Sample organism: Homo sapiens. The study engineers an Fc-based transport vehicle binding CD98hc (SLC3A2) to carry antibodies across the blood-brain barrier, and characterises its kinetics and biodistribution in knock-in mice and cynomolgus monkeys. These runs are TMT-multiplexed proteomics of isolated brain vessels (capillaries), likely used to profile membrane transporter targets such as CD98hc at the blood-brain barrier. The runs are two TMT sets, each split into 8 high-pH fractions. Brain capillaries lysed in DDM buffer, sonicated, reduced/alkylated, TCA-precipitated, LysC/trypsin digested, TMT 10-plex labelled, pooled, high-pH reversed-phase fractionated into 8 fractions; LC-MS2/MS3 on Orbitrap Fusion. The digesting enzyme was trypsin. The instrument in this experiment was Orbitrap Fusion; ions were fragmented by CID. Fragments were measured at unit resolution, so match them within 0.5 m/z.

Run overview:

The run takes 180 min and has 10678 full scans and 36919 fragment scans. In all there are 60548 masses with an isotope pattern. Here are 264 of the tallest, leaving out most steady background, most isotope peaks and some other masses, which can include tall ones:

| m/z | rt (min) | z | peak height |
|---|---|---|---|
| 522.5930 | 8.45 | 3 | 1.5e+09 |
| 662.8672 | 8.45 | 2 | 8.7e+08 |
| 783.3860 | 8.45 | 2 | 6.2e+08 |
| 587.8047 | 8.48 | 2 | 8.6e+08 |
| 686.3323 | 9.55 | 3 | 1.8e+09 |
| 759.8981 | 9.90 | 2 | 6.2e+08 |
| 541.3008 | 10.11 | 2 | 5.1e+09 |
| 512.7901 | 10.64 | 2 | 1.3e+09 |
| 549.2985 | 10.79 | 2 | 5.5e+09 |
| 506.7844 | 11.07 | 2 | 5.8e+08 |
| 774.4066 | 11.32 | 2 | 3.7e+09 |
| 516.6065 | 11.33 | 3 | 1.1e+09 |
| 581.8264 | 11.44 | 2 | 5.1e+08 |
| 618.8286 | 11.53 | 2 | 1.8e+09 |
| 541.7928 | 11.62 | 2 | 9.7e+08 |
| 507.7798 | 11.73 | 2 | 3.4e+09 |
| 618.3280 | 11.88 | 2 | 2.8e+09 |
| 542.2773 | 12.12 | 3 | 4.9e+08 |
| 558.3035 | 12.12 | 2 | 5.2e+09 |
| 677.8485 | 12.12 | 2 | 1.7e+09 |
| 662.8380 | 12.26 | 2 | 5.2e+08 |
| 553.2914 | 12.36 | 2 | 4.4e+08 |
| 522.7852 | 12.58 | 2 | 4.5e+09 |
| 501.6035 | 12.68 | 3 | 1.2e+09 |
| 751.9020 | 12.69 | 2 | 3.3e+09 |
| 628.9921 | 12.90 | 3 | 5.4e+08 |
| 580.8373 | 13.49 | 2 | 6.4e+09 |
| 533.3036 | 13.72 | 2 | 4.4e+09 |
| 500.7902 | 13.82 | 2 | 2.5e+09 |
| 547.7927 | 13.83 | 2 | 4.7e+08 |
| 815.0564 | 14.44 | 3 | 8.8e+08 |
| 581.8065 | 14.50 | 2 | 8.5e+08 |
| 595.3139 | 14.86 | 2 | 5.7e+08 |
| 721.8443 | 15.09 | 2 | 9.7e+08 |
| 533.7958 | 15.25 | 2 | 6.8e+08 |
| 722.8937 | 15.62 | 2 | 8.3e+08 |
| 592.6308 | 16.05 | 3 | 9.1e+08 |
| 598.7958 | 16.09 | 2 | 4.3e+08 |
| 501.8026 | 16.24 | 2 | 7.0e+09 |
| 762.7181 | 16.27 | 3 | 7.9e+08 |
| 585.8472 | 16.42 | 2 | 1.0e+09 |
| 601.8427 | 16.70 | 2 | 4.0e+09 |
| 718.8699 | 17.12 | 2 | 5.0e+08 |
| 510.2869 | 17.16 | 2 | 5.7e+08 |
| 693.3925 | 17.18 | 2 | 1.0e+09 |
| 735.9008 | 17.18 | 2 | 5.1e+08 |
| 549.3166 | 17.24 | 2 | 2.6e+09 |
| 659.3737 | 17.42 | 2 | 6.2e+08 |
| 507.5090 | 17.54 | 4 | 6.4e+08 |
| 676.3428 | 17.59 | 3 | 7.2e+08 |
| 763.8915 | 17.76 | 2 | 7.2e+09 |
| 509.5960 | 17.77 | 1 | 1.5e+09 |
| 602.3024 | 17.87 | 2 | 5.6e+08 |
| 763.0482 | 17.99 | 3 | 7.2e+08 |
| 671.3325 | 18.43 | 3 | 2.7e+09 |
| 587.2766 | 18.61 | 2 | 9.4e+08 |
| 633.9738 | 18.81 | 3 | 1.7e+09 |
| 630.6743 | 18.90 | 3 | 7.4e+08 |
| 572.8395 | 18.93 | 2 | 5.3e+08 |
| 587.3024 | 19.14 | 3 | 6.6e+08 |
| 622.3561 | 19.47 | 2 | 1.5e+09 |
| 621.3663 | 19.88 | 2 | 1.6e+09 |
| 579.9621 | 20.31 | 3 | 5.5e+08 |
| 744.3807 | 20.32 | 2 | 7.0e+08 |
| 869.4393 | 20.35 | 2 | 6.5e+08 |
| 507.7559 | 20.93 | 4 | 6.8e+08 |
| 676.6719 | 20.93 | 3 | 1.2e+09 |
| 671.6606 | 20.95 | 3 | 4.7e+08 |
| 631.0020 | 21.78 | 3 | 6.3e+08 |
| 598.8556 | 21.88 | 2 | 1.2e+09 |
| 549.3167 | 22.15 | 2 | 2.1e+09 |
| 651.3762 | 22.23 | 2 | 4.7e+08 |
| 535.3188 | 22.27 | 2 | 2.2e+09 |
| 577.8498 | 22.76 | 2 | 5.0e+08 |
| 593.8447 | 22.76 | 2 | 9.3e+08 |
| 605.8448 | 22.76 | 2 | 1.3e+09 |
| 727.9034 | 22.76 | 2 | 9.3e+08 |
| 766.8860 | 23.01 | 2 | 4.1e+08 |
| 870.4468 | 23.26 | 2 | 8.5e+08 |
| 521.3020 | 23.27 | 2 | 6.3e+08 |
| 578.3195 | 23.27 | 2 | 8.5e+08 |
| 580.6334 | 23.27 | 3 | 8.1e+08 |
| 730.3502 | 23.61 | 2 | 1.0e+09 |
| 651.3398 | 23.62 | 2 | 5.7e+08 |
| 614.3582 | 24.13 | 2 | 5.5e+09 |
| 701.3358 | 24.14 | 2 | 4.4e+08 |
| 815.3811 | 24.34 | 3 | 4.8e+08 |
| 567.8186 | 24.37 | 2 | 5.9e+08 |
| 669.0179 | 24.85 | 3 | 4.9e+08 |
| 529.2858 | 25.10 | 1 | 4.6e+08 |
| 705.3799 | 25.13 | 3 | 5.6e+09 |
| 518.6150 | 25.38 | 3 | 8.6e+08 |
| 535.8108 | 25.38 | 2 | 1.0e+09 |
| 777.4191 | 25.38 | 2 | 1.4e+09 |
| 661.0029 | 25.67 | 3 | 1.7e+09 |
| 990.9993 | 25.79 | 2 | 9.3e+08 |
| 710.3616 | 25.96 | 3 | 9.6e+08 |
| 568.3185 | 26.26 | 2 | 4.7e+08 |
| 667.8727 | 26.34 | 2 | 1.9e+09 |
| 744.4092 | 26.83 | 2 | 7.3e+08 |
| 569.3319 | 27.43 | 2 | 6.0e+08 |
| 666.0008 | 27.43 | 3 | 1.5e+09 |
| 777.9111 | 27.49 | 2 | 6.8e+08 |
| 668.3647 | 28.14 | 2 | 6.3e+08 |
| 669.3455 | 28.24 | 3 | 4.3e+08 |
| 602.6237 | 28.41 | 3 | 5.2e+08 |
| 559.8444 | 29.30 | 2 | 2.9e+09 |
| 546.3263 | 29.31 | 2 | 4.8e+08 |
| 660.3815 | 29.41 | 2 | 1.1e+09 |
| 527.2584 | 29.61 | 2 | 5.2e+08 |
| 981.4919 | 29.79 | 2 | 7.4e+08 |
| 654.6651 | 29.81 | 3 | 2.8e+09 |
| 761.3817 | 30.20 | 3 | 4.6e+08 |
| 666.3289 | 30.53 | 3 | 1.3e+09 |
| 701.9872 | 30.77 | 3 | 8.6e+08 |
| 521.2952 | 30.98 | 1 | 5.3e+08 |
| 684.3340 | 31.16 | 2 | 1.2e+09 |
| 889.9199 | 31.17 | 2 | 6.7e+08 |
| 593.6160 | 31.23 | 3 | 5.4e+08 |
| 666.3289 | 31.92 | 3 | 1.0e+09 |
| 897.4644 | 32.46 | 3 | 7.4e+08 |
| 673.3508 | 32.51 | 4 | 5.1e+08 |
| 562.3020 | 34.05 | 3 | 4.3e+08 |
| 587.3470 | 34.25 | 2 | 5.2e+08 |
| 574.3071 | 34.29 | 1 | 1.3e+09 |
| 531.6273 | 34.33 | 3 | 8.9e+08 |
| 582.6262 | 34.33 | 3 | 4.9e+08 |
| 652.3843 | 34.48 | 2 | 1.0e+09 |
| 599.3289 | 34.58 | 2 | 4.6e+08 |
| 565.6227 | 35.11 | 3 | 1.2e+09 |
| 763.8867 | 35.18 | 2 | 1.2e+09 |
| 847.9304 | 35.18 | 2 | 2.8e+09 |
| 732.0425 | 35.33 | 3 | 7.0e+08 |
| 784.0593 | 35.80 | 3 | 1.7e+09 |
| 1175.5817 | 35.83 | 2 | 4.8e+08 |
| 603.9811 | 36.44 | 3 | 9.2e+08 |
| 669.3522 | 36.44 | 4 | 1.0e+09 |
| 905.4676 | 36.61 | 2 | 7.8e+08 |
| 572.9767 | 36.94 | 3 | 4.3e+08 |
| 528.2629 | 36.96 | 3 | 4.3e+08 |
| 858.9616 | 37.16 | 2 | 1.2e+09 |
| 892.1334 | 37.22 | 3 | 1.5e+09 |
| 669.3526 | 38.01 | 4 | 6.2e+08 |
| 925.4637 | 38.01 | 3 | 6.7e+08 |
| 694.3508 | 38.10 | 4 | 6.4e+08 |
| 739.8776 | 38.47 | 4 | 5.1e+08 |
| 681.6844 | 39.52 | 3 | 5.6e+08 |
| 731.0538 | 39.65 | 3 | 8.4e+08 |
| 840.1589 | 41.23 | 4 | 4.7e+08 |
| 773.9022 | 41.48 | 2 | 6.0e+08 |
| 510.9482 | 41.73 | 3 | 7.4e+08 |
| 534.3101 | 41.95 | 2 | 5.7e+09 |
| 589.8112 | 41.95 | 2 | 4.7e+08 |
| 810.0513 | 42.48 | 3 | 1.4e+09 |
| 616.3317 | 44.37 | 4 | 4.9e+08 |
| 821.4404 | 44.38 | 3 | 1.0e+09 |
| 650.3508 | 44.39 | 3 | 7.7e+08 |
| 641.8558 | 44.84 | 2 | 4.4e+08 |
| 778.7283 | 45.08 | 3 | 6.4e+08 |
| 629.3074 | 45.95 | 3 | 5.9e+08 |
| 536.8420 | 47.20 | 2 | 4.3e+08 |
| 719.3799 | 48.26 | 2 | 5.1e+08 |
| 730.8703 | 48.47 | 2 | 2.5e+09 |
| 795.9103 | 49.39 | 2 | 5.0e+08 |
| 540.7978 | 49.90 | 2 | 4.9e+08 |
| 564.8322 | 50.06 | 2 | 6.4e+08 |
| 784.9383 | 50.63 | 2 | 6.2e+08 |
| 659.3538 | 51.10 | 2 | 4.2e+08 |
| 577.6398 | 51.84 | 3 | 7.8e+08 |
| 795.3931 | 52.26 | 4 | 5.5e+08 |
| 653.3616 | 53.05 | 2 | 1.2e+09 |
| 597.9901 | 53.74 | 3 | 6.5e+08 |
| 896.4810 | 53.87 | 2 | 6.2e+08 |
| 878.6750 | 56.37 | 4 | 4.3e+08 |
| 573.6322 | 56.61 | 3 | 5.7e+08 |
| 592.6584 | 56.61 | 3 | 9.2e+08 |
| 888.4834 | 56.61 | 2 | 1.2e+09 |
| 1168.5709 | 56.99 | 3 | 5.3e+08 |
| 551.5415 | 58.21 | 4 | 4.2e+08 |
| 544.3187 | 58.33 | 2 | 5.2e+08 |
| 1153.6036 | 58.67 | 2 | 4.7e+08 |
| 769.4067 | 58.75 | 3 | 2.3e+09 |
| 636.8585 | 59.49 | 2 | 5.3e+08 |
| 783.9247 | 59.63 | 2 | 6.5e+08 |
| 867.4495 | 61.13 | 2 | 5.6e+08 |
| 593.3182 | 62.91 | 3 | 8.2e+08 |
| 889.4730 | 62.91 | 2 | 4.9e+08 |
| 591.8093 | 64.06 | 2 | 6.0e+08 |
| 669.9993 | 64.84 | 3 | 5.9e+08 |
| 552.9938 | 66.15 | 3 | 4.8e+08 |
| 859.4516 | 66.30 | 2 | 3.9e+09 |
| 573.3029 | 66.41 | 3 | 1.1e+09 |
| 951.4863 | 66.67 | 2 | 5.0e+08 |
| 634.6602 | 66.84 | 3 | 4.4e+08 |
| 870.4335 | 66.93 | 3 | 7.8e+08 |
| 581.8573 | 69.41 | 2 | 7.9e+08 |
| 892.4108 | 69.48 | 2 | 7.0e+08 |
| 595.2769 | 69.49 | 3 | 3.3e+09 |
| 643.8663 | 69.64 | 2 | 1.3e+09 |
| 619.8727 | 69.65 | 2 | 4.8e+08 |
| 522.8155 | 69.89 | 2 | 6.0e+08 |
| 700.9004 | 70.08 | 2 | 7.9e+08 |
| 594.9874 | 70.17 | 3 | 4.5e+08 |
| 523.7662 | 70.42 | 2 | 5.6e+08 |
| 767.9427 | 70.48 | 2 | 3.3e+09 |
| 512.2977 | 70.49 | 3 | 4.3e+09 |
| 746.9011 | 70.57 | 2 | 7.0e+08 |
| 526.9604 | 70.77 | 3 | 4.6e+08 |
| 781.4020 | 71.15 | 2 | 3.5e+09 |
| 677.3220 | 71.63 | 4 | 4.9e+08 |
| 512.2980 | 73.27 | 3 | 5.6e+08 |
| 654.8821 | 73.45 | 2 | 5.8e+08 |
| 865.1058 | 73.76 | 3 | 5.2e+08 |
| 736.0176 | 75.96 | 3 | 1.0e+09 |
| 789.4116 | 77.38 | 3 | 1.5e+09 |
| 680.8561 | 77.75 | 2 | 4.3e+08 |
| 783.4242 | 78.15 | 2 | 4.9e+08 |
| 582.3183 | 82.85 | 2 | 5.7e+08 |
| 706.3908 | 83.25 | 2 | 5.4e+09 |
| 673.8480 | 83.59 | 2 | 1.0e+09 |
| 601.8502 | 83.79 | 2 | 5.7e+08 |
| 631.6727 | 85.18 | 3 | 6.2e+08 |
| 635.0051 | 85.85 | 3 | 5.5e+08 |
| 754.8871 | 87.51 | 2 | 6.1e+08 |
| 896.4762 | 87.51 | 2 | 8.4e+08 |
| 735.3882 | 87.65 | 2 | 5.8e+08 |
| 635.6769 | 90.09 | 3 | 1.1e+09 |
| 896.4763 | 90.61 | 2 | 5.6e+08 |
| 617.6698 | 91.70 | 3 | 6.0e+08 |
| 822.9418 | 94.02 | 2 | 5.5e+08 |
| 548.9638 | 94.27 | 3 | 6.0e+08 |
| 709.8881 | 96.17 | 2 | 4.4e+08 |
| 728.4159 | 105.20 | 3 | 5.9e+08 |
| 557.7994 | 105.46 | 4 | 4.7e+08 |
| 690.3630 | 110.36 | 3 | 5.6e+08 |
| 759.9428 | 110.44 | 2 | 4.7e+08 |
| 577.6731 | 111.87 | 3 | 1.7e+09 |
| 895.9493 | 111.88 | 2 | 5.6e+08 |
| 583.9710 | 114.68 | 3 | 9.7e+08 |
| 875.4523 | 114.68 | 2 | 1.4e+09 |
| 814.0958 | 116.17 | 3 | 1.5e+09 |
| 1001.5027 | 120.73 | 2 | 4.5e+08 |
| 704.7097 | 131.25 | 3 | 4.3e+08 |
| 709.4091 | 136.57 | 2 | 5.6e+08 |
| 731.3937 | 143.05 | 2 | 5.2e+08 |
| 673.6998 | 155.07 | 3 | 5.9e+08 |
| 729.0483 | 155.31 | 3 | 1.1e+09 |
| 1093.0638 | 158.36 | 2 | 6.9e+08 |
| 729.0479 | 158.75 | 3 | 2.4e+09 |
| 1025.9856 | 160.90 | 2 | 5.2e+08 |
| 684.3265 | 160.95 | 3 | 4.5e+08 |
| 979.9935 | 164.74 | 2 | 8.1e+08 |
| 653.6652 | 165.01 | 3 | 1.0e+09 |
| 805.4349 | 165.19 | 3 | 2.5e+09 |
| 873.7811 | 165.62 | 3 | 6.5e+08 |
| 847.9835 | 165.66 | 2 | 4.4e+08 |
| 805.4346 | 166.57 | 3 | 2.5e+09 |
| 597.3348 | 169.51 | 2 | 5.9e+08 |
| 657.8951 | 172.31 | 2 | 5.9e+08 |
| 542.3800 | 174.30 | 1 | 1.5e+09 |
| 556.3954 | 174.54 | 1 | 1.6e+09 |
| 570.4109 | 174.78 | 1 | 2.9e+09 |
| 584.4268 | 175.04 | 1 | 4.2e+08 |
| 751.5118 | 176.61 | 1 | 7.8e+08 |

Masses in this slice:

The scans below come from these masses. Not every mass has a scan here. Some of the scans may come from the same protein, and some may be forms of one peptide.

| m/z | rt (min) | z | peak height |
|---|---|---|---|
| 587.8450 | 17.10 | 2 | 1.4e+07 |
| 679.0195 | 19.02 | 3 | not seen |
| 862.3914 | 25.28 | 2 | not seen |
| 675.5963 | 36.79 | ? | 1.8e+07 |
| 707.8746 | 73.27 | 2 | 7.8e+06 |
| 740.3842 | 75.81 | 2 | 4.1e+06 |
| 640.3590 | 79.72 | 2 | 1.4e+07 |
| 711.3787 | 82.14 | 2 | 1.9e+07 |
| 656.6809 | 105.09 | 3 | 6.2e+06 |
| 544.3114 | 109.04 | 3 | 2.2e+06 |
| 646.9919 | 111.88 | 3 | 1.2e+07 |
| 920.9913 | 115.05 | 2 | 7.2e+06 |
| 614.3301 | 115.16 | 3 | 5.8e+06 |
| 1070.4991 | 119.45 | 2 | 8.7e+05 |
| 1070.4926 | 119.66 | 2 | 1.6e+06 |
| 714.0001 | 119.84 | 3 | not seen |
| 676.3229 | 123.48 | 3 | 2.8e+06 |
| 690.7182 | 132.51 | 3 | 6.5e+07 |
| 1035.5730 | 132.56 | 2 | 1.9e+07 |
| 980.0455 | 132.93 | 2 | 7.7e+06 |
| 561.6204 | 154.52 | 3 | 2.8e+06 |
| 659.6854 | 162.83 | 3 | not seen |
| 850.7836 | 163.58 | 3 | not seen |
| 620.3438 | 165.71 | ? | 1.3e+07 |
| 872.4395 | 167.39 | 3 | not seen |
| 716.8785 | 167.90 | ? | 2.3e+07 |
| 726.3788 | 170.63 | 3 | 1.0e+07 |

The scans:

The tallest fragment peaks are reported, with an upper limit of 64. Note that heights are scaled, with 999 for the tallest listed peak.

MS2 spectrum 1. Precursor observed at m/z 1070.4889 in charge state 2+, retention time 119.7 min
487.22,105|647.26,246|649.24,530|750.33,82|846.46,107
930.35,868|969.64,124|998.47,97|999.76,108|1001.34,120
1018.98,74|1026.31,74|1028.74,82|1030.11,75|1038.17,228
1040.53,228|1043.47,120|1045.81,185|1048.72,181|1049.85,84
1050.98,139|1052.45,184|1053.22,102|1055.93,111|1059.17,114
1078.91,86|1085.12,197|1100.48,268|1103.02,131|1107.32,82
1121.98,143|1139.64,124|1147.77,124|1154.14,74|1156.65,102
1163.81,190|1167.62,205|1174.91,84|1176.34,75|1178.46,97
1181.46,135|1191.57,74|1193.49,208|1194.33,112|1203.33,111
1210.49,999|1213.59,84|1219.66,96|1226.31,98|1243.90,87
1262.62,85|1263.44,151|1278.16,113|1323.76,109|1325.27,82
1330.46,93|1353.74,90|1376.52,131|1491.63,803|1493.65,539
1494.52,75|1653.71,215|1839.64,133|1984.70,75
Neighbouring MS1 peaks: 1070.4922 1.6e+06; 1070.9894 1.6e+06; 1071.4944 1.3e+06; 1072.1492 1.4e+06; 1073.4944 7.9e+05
Identified fragments: {"y5": 649.24, "y8": 1040.53, "y10": 1210.49, "y13": 1493.65, "y14": 1653.71, "y15": 1839.64, "b2": 487.22, "b3": 647.26, "b6": 930.35, "b7": 1001.34, "b8": 1100.48, "b9": 1263.44, "b10": 1376.52, "b11": 1491.63, "y10-NH3": 1193.49, "y10-NH3 isotope": 1194.33, "y13 isotope": 1494.52}
Candidates, best first:
1. (+229.16)-AWC(+57.02)PADAVYLDSEEER | 0.90

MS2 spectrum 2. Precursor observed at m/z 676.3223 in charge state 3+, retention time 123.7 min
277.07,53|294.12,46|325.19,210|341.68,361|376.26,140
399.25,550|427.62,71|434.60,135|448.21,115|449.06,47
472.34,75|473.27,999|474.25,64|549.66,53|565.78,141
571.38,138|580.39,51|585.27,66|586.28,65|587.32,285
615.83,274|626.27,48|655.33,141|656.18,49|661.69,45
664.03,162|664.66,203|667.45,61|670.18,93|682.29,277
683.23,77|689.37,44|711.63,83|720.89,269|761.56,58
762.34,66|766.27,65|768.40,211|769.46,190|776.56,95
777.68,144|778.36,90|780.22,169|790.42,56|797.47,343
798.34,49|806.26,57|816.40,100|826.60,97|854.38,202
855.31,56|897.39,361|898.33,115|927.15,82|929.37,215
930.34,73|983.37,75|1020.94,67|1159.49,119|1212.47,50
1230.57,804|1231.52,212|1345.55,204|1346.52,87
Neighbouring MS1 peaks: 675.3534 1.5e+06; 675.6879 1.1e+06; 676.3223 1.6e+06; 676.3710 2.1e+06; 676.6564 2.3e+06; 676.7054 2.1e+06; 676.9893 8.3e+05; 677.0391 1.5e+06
Identified fragments: {"y3": 448.21, "y4": 585.27, "y5": 682.29, "y5++": 341.68, "y6": 797.47, "y6++": 399.25, "y7": 854.38, "y7++": 427.62, "y8": 983.37, "y9++": 565.78, "b3": 655.33, "b4": 768.40, "b5": 897.39, "b7++": 587.32, "b8": 1230.57, "b8++": 615.83, "b9": 1345.55, "b11++": 790.42, "b13++": 927.15, "b8-H2O": 1212.47, "y3 isotope": 449.06, "b3 isotope": 656.18, "y5 isotope": 683.23, "y6 isotope": 798.34, "y7 isotope": 855.31, "b5 isotope": 898.33, "b8 isotope": 1231.52, "b9 isotope": 1346.52}
Candidates, best first:
1. (+229.16)-DYFLEFEGDPHC(+57.02)LR | 0.99

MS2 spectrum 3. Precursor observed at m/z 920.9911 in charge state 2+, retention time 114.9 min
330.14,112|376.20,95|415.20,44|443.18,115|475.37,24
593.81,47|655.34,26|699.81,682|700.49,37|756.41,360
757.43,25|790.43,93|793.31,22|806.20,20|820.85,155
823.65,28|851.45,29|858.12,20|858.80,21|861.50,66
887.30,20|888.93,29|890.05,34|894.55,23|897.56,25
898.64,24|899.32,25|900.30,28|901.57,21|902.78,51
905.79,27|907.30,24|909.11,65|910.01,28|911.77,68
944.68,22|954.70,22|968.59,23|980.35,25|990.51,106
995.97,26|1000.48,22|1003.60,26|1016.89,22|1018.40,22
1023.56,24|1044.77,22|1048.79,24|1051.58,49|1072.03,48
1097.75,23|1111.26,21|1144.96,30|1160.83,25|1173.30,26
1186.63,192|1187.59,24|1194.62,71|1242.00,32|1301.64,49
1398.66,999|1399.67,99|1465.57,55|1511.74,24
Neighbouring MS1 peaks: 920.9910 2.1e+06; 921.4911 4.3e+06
Identified fragments: {"y1": 376.20, "y2": 475.37, "y5": 790.43, "y6": 861.50, "y7": 990.51, "y9": 1186.63, "y9++": 593.81, "y10": 1301.64, "y11": 1398.66, "y11++": 699.81, "y12": 1511.74, "y12++": 756.41, "y13++": 820.85, "b3": 330.14, "b4": 443.18, "b6": 655.34, "b8": 851.45, "b9": 980.35, "b10": 1051.58, "b14": 1465.57, "a4": 415.20, "y9 isotope": 1187.59, "y11 isotope": 1399.67}
Candidates, best first:
1. TVEIPDPVEAGEEVK(+229.16) | 0.99

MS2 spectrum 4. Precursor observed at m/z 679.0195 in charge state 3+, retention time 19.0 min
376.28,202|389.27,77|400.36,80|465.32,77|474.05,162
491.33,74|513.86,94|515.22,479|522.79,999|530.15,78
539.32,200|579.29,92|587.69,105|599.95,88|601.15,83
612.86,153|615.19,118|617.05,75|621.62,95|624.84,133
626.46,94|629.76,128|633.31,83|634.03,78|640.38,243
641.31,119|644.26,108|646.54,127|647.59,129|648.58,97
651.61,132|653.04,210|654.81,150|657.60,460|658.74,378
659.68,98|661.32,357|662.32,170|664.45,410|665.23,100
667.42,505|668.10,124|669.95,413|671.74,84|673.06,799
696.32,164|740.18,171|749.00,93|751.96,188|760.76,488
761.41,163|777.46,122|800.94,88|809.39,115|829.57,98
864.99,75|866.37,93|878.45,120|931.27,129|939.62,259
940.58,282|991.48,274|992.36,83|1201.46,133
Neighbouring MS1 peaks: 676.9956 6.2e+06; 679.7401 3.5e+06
Identified fragments: {"y1": 376.28, "y2": 539.32, "y3": 640.38, "y4": 777.46, "y4++": 389.27, "y5": 878.45, "y6": 991.48, "y9++": 696.32, "y10++": 760.76, "y13+++": 617.05, "b5": 515.22, "b6": 644.26, "b8++": 465.32, "b9++": 522.79, "b10++": 579.29, "b11++": 629.76, "b13++": 749.00, "b9-H2O++": 513.86, "precursor-H2O+++": 673.06, "y3 isotope": 641.31, "y6 isotope": 992.36}
Candidates, best first:
1. SVGRDEREDITHTYK(+229.16) | 0.99

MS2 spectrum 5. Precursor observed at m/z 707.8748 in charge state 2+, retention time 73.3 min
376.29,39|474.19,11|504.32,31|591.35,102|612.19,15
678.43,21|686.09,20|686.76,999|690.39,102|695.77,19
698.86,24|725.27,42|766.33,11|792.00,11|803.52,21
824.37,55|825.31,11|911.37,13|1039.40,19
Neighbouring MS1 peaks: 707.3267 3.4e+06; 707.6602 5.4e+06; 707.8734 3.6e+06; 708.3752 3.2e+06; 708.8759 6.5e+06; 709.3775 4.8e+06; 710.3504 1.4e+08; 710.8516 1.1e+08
Identified fragments: {"y1": 376.29, "y2": 504.32, "y3": 591.35, "y4": 690.39, "y5": 803.52, "b5": 612.19, "b6": 725.27, "b7": 824.37, "b8": 911.37, "b9": 1039.40, "precursor-H2O++": 698.86, "b7 isotope": 825.31}
Candidates, best first:
1. FYDDAIVSQK(+229.16) | 0.99

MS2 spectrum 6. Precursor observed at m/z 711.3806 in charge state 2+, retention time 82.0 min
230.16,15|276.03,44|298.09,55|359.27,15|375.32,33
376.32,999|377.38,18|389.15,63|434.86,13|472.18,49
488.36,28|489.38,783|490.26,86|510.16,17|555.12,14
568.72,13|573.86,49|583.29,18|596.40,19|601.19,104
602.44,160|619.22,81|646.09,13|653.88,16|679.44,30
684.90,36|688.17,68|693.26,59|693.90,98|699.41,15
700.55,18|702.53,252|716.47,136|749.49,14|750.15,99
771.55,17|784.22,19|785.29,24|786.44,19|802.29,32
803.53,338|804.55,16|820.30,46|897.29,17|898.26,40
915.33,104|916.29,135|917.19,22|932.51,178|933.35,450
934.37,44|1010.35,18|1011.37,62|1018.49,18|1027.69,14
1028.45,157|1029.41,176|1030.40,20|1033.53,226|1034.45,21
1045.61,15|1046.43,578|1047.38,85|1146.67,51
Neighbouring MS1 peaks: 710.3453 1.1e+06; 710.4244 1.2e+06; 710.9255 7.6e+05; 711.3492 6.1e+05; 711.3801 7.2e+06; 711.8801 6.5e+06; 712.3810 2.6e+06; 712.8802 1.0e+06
Identified fragments: {"y1": 376.32, "y2": 489.38, "y3": 602.44, "y4": 716.47, "y5": 803.53, "y6": 932.51, "y7": 1033.53, "y8": 1146.67, "y8++": 573.86, "b2": 276.03, "b3": 389.15, "b5": 619.22, "b7": 820.30, "b8": 933.35, "b9": 1046.43, "b4-H2O": 472.18, "b5-H2O": 601.19, "b6-H2O": 688.17, "b7-H2O": 802.29, "b8-H2O": 915.33, "b8-NH3": 916.29, "b9-H2O": 1028.45, "b9-NH3": 1029.41, "precursor-H2O++": 702.53, "y1 isotope": 377.38, "y5 isotope": 804.55, "b8-NH3 isotope": 917.19, "b8 isotope": 934.37, "b9-NH3 isotope": 1030.40, "y7 isotope": 1034.45, "b9 isotope": 1047.38}
Candidates, best first:
1. DC(+57.02)LTESNLIK(+229.16) | 0.99

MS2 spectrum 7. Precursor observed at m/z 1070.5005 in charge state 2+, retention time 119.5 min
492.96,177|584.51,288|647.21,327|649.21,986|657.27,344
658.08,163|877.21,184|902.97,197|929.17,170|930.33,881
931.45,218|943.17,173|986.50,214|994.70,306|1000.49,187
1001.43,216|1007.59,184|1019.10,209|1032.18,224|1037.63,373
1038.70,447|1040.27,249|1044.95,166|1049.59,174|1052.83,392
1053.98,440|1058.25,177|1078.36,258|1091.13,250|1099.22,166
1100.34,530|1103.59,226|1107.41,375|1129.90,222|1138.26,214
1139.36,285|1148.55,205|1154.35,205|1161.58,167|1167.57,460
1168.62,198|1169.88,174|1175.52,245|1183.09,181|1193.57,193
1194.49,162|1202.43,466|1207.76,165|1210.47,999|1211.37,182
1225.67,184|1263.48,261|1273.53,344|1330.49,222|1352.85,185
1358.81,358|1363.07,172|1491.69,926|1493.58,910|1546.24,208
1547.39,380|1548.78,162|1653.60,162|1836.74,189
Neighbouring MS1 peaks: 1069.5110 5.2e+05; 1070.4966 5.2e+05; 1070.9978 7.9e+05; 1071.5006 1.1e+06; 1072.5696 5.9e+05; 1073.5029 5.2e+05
The same precursor as scan 1 and at about the same time. Recurring here: scan 1's b8, b9, b11, y5, y8, y10, y13 and y14.
Identified fragments: {"y5": 649.21, "y7": 877.21, "y8": 1040.27, "y9": 1139.36, "y10": 1210.47, "y13": 1493.58, "y14": 1653.60, "b3": 647.21, "b6": 930.33, "b7": 1001.43, "b8": 1100.34, "b9": 1263.48, "b11": 1491.69, "b14": 1836.74, "b6 isotope": 931.45, "y10 isotope": 1211.37}
Candidates, best first:
1. (+229.16)-AWC(+57.02)PADAVYLDSEEER | 0.99

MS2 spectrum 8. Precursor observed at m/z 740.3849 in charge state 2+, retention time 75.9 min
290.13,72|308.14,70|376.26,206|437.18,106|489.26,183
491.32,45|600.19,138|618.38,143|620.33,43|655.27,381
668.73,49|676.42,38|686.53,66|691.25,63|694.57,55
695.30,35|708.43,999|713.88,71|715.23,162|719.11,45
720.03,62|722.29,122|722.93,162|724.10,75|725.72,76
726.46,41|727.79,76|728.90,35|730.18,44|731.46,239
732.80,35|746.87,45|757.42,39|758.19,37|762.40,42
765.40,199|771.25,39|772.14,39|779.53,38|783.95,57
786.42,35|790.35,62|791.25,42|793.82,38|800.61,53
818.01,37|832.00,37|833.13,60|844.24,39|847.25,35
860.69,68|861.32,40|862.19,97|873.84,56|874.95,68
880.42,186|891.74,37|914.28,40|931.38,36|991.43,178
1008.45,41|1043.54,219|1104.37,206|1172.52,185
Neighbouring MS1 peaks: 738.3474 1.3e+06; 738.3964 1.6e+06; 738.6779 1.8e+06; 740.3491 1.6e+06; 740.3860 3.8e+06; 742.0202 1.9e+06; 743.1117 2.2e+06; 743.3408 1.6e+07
Identified fragments: {"y1": 376.26, "y2": 489.26, "y3": 618.38, "y4": 765.40, "y5": 880.42, "y6": 1043.54, "y7": 1172.52, "y8++": 655.27, "b3": 308.14, "b4": 437.18, "b5": 600.19, "b6": 715.23, "b7": 862.19, "b8": 991.43, "b9": 1104.37, "b3-H2O": 290.13, "b7-H2O": 844.24, "precursor-H2O++": 731.46}
Candidates, best first:
1. GIHEYDFEIK(+229.16) | 0.99

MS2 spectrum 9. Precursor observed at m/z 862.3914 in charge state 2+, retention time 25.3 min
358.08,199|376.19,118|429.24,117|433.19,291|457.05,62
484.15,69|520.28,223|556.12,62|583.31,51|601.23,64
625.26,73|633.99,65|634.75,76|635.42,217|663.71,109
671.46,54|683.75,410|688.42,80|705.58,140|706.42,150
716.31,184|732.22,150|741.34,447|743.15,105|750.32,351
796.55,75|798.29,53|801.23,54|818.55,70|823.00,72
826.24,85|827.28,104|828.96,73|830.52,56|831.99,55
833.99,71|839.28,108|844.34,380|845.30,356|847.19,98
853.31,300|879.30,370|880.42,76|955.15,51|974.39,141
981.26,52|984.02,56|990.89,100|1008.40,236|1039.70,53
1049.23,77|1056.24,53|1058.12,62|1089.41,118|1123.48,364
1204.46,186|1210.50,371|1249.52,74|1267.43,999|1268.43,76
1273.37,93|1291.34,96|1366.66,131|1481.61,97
Identified fragments: {"y1": 376.19, "y2": 433.19, "y3": 520.28, "y4": 635.42, "y5": 750.32, "y6": 879.30, "y7": 1008.40, "y8": 1123.48, "y9": 1210.50, "y10": 1267.43, "y11": 1366.66, "y11++": 683.75, "y12": 1481.61, "y12++": 741.34, "b3": 358.08, "b4": 457.05, "b6": 601.23, "b7": 716.31, "b9": 974.39, "b10": 1089.41, "b11": 1204.46, "b12": 1291.34, "y10-H2O": 1249.52, "y10-H2O++": 625.26, "b6-H2O": 583.31, "b8-H2O": 827.28, "b12-H2O": 1273.37, "a4": 429.24, "precursor-H2O++": 853.31, "y6 isotope": 880.42, "y10 isotope": 1268.43}
Candidates, best first:
1. IEDVGSDEEDDSGK(+229.16) | 0.99

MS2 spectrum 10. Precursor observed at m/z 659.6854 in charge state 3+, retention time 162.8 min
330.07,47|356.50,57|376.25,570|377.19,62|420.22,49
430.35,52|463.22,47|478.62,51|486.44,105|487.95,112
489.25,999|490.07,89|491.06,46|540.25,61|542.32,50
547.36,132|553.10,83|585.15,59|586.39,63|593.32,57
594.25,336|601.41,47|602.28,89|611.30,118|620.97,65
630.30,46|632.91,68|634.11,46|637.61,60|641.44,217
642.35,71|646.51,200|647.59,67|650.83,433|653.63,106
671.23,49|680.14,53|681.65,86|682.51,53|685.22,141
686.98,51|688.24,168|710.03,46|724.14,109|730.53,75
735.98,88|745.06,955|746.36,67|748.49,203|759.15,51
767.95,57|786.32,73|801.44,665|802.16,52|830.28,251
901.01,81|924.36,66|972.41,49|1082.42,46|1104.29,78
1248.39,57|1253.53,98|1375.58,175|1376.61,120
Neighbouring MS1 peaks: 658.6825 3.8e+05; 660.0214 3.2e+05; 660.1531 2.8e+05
Identified fragments: {"y1": 376.25, "y2": 489.25, "y3": 602.28, "y4": 730.53, "y5++": 430.35, "y7++": 553.10, "b6": 685.22, "b7": 786.32, "b12": 1375.58, "b12++": 688.24, "b13++": 745.06, "b14++": 801.44, "y6-H2O": 972.41, "b13-H2O++": 735.98, "precursor-H2O+++": 653.63, "y1 isotope": 377.19, "y2 isotope": 490.07, "b12 isotope": 1376.61}
Candidates, best first:
1. LELDDVTSNMEQIIK(+229.16) | 0.99

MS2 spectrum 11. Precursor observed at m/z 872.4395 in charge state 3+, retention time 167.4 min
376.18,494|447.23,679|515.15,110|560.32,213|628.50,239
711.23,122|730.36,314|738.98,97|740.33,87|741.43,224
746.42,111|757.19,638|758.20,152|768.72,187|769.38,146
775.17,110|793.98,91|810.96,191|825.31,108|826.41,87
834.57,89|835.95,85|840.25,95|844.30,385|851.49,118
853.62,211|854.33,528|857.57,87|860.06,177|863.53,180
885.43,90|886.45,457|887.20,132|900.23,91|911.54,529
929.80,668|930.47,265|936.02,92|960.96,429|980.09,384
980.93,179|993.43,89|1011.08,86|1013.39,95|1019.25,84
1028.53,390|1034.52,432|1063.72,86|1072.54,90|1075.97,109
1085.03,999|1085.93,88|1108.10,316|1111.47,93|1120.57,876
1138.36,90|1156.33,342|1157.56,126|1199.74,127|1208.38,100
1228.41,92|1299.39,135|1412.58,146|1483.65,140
Identified fragments: {"y1": 376.18, "y2": 447.23, "y3": 560.32, "y5": 746.42, "y12++": 730.36, "y15++": 886.45, "y16++": 929.80, "y19++": 1072.54, "b7": 757.19, "b8": 844.30, "b11": 1156.33, "b15++": 793.98, "b20++": 1028.53, "b21++": 1085.03, "b22++": 1120.57, "b7-NH3": 740.33, "b21-H2O++": 1075.97, "b22-H2O++": 1111.47, "b7 isotope": 758.20}
Candidates, best first:
1. NEVEEGVSPSQPSMDGILDAIAK(+229.16) | 0.90

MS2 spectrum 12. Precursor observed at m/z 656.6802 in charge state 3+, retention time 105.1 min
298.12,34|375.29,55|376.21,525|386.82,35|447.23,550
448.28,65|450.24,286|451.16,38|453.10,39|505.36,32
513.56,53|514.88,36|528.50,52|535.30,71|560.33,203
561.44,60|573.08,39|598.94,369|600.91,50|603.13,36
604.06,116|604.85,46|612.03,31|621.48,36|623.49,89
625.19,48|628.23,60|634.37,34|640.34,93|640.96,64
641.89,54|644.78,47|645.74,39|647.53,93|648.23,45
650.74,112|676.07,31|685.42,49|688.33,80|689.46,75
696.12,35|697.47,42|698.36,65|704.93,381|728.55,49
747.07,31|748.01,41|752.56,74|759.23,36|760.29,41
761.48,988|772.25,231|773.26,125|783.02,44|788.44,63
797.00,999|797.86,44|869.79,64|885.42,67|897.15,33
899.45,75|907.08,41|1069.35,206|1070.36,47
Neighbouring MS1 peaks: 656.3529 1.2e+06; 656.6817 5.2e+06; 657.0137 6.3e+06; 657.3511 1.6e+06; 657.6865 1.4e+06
Identified fragments: {"y1": 376.21, "y2": 447.23, "y3": 560.33, "y6": 899.45, "y6++": 450.24, "y7++": 514.88, "y9++": 598.94, "b5": 625.19, "b6": 772.25, "b9": 1069.35, "b9++": 535.30, "b11++": 640.34, "b12++": 704.93, "b13++": 761.48, "b14++": 797.00, "precursor-H2O+++": 650.74, "y2 isotope": 448.28, "y3 isotope": 561.44, "b6 isotope": 773.26, "b9 isotope": 1070.36}
Candidates, best first:
1. HETEQFPAEPLELAK(+229.16) | 0.99

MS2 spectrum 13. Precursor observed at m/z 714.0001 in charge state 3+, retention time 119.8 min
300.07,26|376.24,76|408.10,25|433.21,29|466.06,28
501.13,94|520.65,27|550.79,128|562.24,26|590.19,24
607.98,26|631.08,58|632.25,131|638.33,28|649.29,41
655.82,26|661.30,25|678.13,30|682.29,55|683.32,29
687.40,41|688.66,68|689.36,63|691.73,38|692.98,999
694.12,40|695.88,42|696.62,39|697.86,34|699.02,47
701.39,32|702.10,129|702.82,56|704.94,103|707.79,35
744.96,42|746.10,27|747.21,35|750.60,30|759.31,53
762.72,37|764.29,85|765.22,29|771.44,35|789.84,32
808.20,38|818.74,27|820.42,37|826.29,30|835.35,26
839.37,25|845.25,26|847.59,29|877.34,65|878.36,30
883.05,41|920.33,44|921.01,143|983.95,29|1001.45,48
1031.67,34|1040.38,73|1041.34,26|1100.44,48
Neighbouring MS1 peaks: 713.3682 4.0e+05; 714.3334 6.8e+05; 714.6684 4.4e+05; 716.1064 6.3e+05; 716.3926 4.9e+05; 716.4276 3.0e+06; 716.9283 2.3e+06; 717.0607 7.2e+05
Same neutral mass as scan 7, at another charge and at about the same time. Shared peaks include that scan's b7, b8, y5, y7 and y8.
Identified fragments: {"y3": 433.21, "y4": 562.24, "y5": 649.29, "y6": 764.29, "y7": 877.34, "y8": 1040.38, "y8++": 520.65, "y15++": 920.33, "b7": 1001.45, "b7++": 501.13, "b8": 1100.44, "b8++": 550.79, "b12++": 789.84, "b9++ or y5-NH3": 632.25, "y6 isotope": 765.22, "y7 isotope": 878.36, "y8 isotope": 1041.34}
Candidates, best first:
1. (+229.16)-AWC(+57.02)PADAVYLDSEEER | 0.99

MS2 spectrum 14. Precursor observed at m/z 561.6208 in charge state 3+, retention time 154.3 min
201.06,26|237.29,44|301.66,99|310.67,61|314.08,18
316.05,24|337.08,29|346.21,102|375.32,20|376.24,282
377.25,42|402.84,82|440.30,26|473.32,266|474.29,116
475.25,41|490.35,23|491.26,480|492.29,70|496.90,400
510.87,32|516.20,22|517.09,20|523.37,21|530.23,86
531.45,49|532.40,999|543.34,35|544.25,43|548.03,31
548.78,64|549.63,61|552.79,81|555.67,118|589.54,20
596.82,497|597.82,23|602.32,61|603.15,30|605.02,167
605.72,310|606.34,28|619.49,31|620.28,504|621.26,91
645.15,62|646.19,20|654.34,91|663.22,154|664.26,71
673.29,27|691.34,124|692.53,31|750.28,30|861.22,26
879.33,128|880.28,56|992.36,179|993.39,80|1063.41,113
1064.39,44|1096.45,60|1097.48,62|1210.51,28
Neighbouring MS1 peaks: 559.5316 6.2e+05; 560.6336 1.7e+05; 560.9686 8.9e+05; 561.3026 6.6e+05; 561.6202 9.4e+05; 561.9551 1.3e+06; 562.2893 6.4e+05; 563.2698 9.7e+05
Identified fragments: {"y1": 376.24, "y2": 491.26, "y3": 620.28, "y3++": 310.67, "y4": 691.34, "y4++": 346.21, "y5++": 402.84, "y7++": 510.87, "b4": 516.20, "b5": 663.22, "b6": 750.28, "b7": 879.33, "b7++": 440.30, "b8": 992.36, "b8++": 496.90, "b9": 1063.41, "b9++": 532.40, "b10++": 596.82, "b11++": 654.34, "y2-H2O": 473.32, "y3-H2O": 602.32, "y4-H2O": 673.29, "precursor-H2O+++": 555.67, "y1 isotope": 377.25, "y2-H2O isotope": 474.29, "y2 isotope": 492.29, "y3-H2O isotope": 603.15, "y3 isotope": 621.26, "b5 isotope": 664.26, "y4 isotope": 692.53, "b7 isotope": 880.28, "b8 isotope": 993.39, "b9 isotope": 1064.39}
Candidates, best first:
1. C(+57.02)LELFSELAEDK(+229.16) | 0.99

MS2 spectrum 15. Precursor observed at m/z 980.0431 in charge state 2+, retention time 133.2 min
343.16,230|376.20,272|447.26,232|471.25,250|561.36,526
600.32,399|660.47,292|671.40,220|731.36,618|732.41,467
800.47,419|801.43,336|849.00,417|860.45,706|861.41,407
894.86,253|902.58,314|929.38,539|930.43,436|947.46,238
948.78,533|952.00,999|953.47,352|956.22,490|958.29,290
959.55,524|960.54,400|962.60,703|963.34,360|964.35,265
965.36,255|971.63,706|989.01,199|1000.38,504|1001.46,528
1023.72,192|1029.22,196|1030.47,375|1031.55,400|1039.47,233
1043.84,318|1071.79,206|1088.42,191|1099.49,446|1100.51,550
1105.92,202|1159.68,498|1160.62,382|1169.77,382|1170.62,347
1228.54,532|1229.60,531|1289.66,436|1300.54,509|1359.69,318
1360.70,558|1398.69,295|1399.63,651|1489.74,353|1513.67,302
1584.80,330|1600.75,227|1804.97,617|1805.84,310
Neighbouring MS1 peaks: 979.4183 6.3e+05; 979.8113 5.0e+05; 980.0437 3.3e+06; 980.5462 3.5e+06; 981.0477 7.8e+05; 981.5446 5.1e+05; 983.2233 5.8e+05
Identified fragments: {"y1": 376.20, "y2": 447.26, "y3": 561.36, "y4": 660.47, "y5": 731.36, "y6": 860.45, "y7": 959.55, "y8": 1030.47, "y9": 1159.68, "y11": 1359.69, "b1": 343.16, "b2": 471.25, "b3": 600.32, "b4": 671.40, "b5": 800.47, "b6": 929.38, "b7": 1000.38, "b8": 1099.49, "b9": 1228.54, "b11": 1398.69, "y6 isotope": 861.41, "y7 isotope": 960.54, "y9 isotope": 1160.62}
Candidates, best first:
1. (+229.16)-LQEAEEAVEAVNAK(+229.16) | 0.99

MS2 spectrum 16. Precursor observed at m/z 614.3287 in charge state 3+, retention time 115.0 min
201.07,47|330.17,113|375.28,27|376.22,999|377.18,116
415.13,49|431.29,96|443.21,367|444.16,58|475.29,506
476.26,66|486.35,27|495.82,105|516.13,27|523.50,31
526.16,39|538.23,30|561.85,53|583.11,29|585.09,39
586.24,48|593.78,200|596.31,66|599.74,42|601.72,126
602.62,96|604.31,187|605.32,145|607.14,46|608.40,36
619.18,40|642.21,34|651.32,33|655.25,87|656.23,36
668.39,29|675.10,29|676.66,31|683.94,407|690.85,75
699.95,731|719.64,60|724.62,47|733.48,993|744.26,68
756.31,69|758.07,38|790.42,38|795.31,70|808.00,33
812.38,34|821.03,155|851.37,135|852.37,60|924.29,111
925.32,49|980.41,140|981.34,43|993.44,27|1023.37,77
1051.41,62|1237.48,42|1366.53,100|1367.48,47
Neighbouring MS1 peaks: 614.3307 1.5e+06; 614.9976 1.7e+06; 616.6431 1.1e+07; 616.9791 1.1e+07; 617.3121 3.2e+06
Same neutral mass as scan 3, at another charge and at about the same time. The peaks in common include scan 3's b10, y1, y2, y5, y9++, y11++, y12++ and y13++.
Identified fragments: {"y1": 376.22, "y2": 475.29, "y3": 604.31, "y5": 790.42, "y6++": 431.29, "y7++": 495.82, "y9++": 593.78, "y10++": 651.32, "y11++": 699.95, "y12++": 756.31, "y13++": 821.03, "b2": 201.07, "b3": 330.17, "b4": 443.21, "b6": 655.25, "b8": 851.37, "b9": 980.41, "b10": 1051.41, "b10++": 526.16, "b12": 1237.48, "b12++": 619.18, "b13": 1366.53, "b13++": 683.94, "y3-H2O": 586.24, "y11-H2O++": 690.85, "b14++ or y4": 733.48, "y1 isotope": 377.18, "b4 isotope": 444.16, "y2 isotope": 476.26, "b6 isotope": 656.23, "b8 isotope": 852.37, "b9 isotope": 981.34, "b13 isotope": 1367.48}
Candidates, best first:
1. TVEIPDPVEAGEEVK(+229.16) | 0.99

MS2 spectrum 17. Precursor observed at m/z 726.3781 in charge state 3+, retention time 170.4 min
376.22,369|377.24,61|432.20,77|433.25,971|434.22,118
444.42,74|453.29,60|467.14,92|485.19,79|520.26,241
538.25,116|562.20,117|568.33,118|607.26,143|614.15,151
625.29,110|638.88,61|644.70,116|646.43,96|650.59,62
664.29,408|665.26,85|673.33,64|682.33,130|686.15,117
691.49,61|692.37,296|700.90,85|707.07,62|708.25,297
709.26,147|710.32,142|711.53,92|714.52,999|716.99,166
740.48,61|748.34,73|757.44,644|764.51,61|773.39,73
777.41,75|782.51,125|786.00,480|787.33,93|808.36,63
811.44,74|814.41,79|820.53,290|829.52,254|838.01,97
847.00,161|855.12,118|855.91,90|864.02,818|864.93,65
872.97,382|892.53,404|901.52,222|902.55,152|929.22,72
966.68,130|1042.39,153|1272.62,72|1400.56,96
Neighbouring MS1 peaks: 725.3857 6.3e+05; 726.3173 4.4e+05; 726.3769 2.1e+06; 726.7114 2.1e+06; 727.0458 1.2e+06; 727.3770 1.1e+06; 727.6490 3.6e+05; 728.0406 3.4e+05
Identified fragments: {"y1": 376.22, "y2": 433.25, "y3": 520.26, "y4": 607.26, "y5": 664.29, "y6": 777.41, "y7++": 453.29, "y9++": 568.33, "y10++": 625.29, "y11++": 682.33, "y13++": 782.51, "y14++": 847.00, "b4": 485.19, "b5": 614.15, "b7": 814.41, "b8": 929.22, "b9": 1042.39, "b11": 1272.62, "b12": 1400.56, "b12++": 700.90, "b13++": 757.44, "b14++": 786.00, "b15++": 829.52, "b16++": 872.97, "b17++": 901.52, "y11-H2O++": 673.33, "y12-H2O++": 716.99, "y13-H2O++": 773.39, "y14-H2O++": 838.01, "b4-H2O": 467.14, "b13-H2O++": 748.34, "b15-H2O++": 820.53, "b16-H2O++": 864.02, "b17-H2O++": 892.53, "y1 isotope": 377.24, "y2 isotope": 434.22, "y5 isotope": 665.26}
Candidates, best first:
1. NLQEEISDLTEQLGSSGK(+229.16) | 0.99

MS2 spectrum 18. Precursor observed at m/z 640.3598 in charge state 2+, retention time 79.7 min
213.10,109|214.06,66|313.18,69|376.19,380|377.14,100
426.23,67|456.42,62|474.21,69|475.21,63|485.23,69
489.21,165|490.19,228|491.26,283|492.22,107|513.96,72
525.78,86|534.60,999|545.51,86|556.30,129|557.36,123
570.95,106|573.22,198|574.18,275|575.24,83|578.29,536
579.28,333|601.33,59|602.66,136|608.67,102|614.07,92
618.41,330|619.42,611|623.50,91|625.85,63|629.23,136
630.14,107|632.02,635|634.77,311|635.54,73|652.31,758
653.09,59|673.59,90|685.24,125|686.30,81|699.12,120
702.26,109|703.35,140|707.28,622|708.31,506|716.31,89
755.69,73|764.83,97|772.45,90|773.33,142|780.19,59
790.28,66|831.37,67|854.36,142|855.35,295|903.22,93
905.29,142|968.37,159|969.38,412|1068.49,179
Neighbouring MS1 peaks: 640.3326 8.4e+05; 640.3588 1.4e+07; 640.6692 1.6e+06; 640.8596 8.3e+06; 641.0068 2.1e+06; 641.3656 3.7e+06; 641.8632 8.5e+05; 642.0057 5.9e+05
Identified fragments: {"y1": 376.19, "y2": 491.26, "y3": 578.29, "y4": 707.28, "y5": 854.36, "y6": 968.37, "y7++": 534.60, "b2": 213.10, "b4": 426.23, "b5": 573.22, "b6": 702.26, "y2-NH3": 474.21, "b5-NH3": 556.30, "b6-NH3": 685.24, "y1 isotope": 377.14, "y2 isotope": 492.22}
Candidates, best first:
1. LVVNFESDK(+229.16) | 0.99

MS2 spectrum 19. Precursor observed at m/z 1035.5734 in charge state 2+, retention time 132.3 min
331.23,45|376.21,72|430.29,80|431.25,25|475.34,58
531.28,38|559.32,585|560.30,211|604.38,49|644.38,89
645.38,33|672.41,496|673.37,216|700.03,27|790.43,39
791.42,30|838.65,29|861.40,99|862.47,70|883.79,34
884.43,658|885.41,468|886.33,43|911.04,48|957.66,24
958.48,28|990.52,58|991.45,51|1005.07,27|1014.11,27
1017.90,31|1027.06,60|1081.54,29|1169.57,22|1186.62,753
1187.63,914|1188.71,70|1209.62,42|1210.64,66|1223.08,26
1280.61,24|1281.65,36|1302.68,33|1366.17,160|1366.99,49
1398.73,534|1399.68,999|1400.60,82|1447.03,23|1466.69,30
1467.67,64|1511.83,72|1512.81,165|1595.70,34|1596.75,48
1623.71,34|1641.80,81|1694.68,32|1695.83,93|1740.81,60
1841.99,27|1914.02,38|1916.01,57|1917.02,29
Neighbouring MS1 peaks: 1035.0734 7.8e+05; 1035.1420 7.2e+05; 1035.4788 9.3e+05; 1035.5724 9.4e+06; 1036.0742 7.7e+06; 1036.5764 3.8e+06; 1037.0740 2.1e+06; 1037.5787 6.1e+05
Against scan 3, this peptide measures about 229.16 Da heavier. The peaks in common include that scan's y2, y5, y6, y7, y9, y11, y11++ and y12. Moved by the same mass: scan 3's b3 to 559.32, b4 to 672.41, b6 to 884.43, b9 to 1209.62, b10 to 1280.61.
Identified fragments: {"y1": 376.21, "y2": 475.34, "y3": 604.38, "y5": 790.43, "y6": 861.40, "y7": 990.52, "y9": 1186.62, "y11": 1398.73, "y11++": 700.03, "y12": 1511.83, "b1": 331.23, "b2": 430.29, "b3": 559.32, "b4": 672.41, "b6": 884.43, "b9": 1209.62, "b10": 1280.61, "b12": 1466.69, "b13": 1595.70, "y9-NH3": 1169.57, "a3": 531.28, "a4": 644.38, "b2 isotope": 431.25, "b3 isotope": 560.30, "b4 isotope": 673.37, "y6 isotope": 862.47, "b6 isotope": 885.41}
Candidates, best first:
1. (+229.16)-TVEIPDPVEAGEEVK(+229.16) | 0.99

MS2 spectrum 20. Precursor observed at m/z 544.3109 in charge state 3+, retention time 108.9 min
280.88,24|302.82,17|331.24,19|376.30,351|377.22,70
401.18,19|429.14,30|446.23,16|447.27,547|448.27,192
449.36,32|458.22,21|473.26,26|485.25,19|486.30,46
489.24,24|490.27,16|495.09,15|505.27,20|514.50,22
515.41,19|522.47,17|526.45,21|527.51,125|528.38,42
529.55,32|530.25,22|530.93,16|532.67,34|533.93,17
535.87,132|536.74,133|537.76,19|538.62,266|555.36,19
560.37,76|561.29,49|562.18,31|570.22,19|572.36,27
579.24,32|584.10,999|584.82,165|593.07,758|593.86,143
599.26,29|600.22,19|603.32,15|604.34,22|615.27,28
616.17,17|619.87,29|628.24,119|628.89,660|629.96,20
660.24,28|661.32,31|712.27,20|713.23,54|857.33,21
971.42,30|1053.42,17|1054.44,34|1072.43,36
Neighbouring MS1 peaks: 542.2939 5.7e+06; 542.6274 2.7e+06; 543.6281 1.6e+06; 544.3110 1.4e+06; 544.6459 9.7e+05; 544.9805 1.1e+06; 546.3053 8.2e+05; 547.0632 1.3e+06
Identified fragments: {"y1": 376.30, "y2": 447.27, "y3": 560.37, "y4": 661.32, "b5": 615.27, "b7": 857.33, "b9++": 536.74, "b10++": 593.07, "b11++": 628.24, "b9-H2O++": 527.51, "b10-H2O++": 584.10, "precursor-H2O+++": 538.62, "y1 isotope": 377.22, "y2 isotope": 448.27}
Candidates, best first:
1. RDIDDLELTLAK(+229.16) | 0.95

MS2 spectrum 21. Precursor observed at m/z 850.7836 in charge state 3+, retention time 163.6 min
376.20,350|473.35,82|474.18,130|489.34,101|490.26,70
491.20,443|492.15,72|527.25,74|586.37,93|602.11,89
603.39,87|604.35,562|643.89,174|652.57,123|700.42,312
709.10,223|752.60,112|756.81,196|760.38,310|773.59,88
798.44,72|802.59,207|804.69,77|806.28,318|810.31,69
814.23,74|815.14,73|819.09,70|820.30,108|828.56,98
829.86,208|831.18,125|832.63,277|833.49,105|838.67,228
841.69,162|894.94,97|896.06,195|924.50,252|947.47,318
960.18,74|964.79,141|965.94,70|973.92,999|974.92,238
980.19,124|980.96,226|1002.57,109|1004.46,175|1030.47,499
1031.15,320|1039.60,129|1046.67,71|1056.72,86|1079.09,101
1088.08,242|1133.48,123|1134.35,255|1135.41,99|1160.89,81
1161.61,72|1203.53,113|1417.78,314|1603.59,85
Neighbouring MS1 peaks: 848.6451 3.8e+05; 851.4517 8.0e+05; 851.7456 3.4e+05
Identified fragments: {"y1": 376.20, "y2": 491.20, "y3": 604.35, "y5": 760.38, "y7": 1004.46, "y8": 1133.48, "y12++": 804.69, "b3": 527.25, "b6": 814.23, "b9": 1203.53, "b9++": 602.11, "b11": 1417.78, "b14++": 896.06, "b16++": 973.92, "b17++": 1030.47, "b18++": 1088.08, "y2-NH3": 474.18, "b10-H2O++": 643.89, "b11-H2O++": 700.42, "b18-H2O++": 1079.09, "y3-H2O or a4": 586.37, "b15++ or y14-H2O++": 924.50, "y2 isotope": 492.15}
Candidates, best first:
1. (+229.16)-SPLSAEELM(+15.99)TIEDEGVLDK(+229.16) | 0.99

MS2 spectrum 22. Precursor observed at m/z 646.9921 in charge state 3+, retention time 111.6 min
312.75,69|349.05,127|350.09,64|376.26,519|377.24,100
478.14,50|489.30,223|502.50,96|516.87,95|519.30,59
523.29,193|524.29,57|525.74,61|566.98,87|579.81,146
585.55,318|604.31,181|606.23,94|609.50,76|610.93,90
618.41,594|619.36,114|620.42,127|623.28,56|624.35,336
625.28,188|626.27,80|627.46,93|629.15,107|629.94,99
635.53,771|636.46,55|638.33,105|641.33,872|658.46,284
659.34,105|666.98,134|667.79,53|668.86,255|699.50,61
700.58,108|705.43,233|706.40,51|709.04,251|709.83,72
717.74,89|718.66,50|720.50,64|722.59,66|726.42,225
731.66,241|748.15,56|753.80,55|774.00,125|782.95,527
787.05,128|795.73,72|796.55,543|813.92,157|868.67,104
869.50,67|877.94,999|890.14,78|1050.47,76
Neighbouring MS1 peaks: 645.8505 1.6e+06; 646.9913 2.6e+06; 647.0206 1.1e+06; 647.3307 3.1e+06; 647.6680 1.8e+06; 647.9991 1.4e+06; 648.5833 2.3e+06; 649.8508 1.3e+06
Identified fragments: {"y1": 376.26, "y2": 523.29, "y3": 624.35, "y3++": 312.75, "y6++": 502.50, "y7++": 566.98, "y8++": 623.28, "y9++": 666.98, "y10++": 731.66, "y12++": 877.94, "y12+++": 585.55, "b3": 349.05, "b4": 478.14, "b11++": 658.46, "b12++": 709.04, "y11-H2O++": 787.05, "precursor-H2O+++": 641.33, "y1 isotope": 377.24, "y2 isotope": 524.29}
Candidates, best first:
1. NAYEESLEHLETFK(+229.16) | 0.99

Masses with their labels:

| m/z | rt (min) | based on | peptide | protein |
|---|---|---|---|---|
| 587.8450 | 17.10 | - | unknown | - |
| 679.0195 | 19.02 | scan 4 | SVGRDEREDITHTYK(+229.16) | TGM2 |
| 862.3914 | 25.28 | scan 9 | IEDVGSDEEDDSGK(+229.16) | HSP90AB1 (or a close relative) |
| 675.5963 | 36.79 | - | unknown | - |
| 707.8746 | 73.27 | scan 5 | FYDDAIVSQK(+229.16) | SNRNP200 |
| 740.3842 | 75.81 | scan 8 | GIHEYDFEIK(+229.16) | GNA13 |
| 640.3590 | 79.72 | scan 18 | LVVNFESDK(+229.16) | TGM2 |
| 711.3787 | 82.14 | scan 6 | DC(+57.02)LTESNLIK(+229.16) | TGM2 |
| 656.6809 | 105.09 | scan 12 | HETEQFPAEPLELAK(+229.16) | SUPT6H |
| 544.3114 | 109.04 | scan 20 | RDIDDLELTLAK(+229.16) | MYH7 |
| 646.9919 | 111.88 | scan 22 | NAYEESLEHLETFK(+229.16) | MYH7 (or a close relative) |
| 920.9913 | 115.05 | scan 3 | TVEIPDPVEAGEEVK(+229.16) | TGM2 |
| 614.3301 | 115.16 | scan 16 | TVEIPDPVEAGEEVK(+229.16) | TGM2 |
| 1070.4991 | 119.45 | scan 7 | (+229.16)-AWC(+57.02)PADAVYLDSEEER | TGM2 |
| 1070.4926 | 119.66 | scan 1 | (+229.16)-AWC(+57.02)PADAVYLDSEEER | TGM2 |
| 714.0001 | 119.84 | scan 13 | (+229.16)-AWC(+57.02)PADAVYLDSEEER | TGM2 |
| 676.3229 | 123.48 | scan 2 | (+229.16)-DYFLEFEGDPHC(+57.02)LR | GNA13 |
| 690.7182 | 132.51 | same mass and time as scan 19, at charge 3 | (+229.16)-TVEIPDPVEAGEEVK(+229.16) | TGM2 |
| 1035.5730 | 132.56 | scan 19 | (+229.16)-TVEIPDPVEAGEEVK(+229.16) | TGM2 |
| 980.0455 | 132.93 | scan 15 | (+229.16)-LQEAEEAVEAVNAK(+229.16) | MYH7 |
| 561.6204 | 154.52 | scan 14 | C(+57.02)LELFSELAEDK(+229.16) | HSP90AB1 |
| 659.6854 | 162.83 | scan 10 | LELDDVTSNMEQIIK(+229.16) | MYH7 (or a close relative) |
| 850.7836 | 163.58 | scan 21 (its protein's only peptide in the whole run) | (+229.16)-SPLSAEELM(+15.99)TIEDEGVLDK(+229.16) | SMTN (rests on one peptide) |
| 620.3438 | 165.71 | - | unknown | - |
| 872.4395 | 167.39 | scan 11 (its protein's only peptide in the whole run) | NEVEEGVSPSQPSMDGILDAIAK(+229.16) | EXOC3 (rests on one peptide) |
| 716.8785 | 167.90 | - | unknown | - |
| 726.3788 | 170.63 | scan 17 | NLQEEISDLTEQLGSSGK(+229.16) | MYH7 |

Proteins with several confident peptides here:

- Scans 1, 3, 4, 6, 7, 13, 16, 18 and 19: 5 peptides of Protein-glutamine gamma-glutamyltransferase 2 (TGM2, P21980). These scans cover residues 141-156, 430-444, 553-562, 635-649 and 664-672 of its 687 residues.
- Scans 2 and 8: 2 peptides of Guanine nucleotide-binding protein subunit alpha-13 (GNA13, Q14344). These scans cover residues 205-214 and 307-320 of its 377 residues.
- Scans 9 and 14: 2 peptides of Heat shock protein HSP 90-beta (HSP90AB1, P08238). These scans cover residues 250-263 and 412-423 of its 724 residues. 1 of the peptides could also come from a close relative.
- Scans 10, 15, 17, 20 and 22: 5 peptides of Myosin-7 (MYH7, P12883). These scans cover residues 952-963, 1226-1240, 1397-1410, 1486-1499 and 1504-1521 of its 1935 residues. 2 of the peptides could also come from a close relative.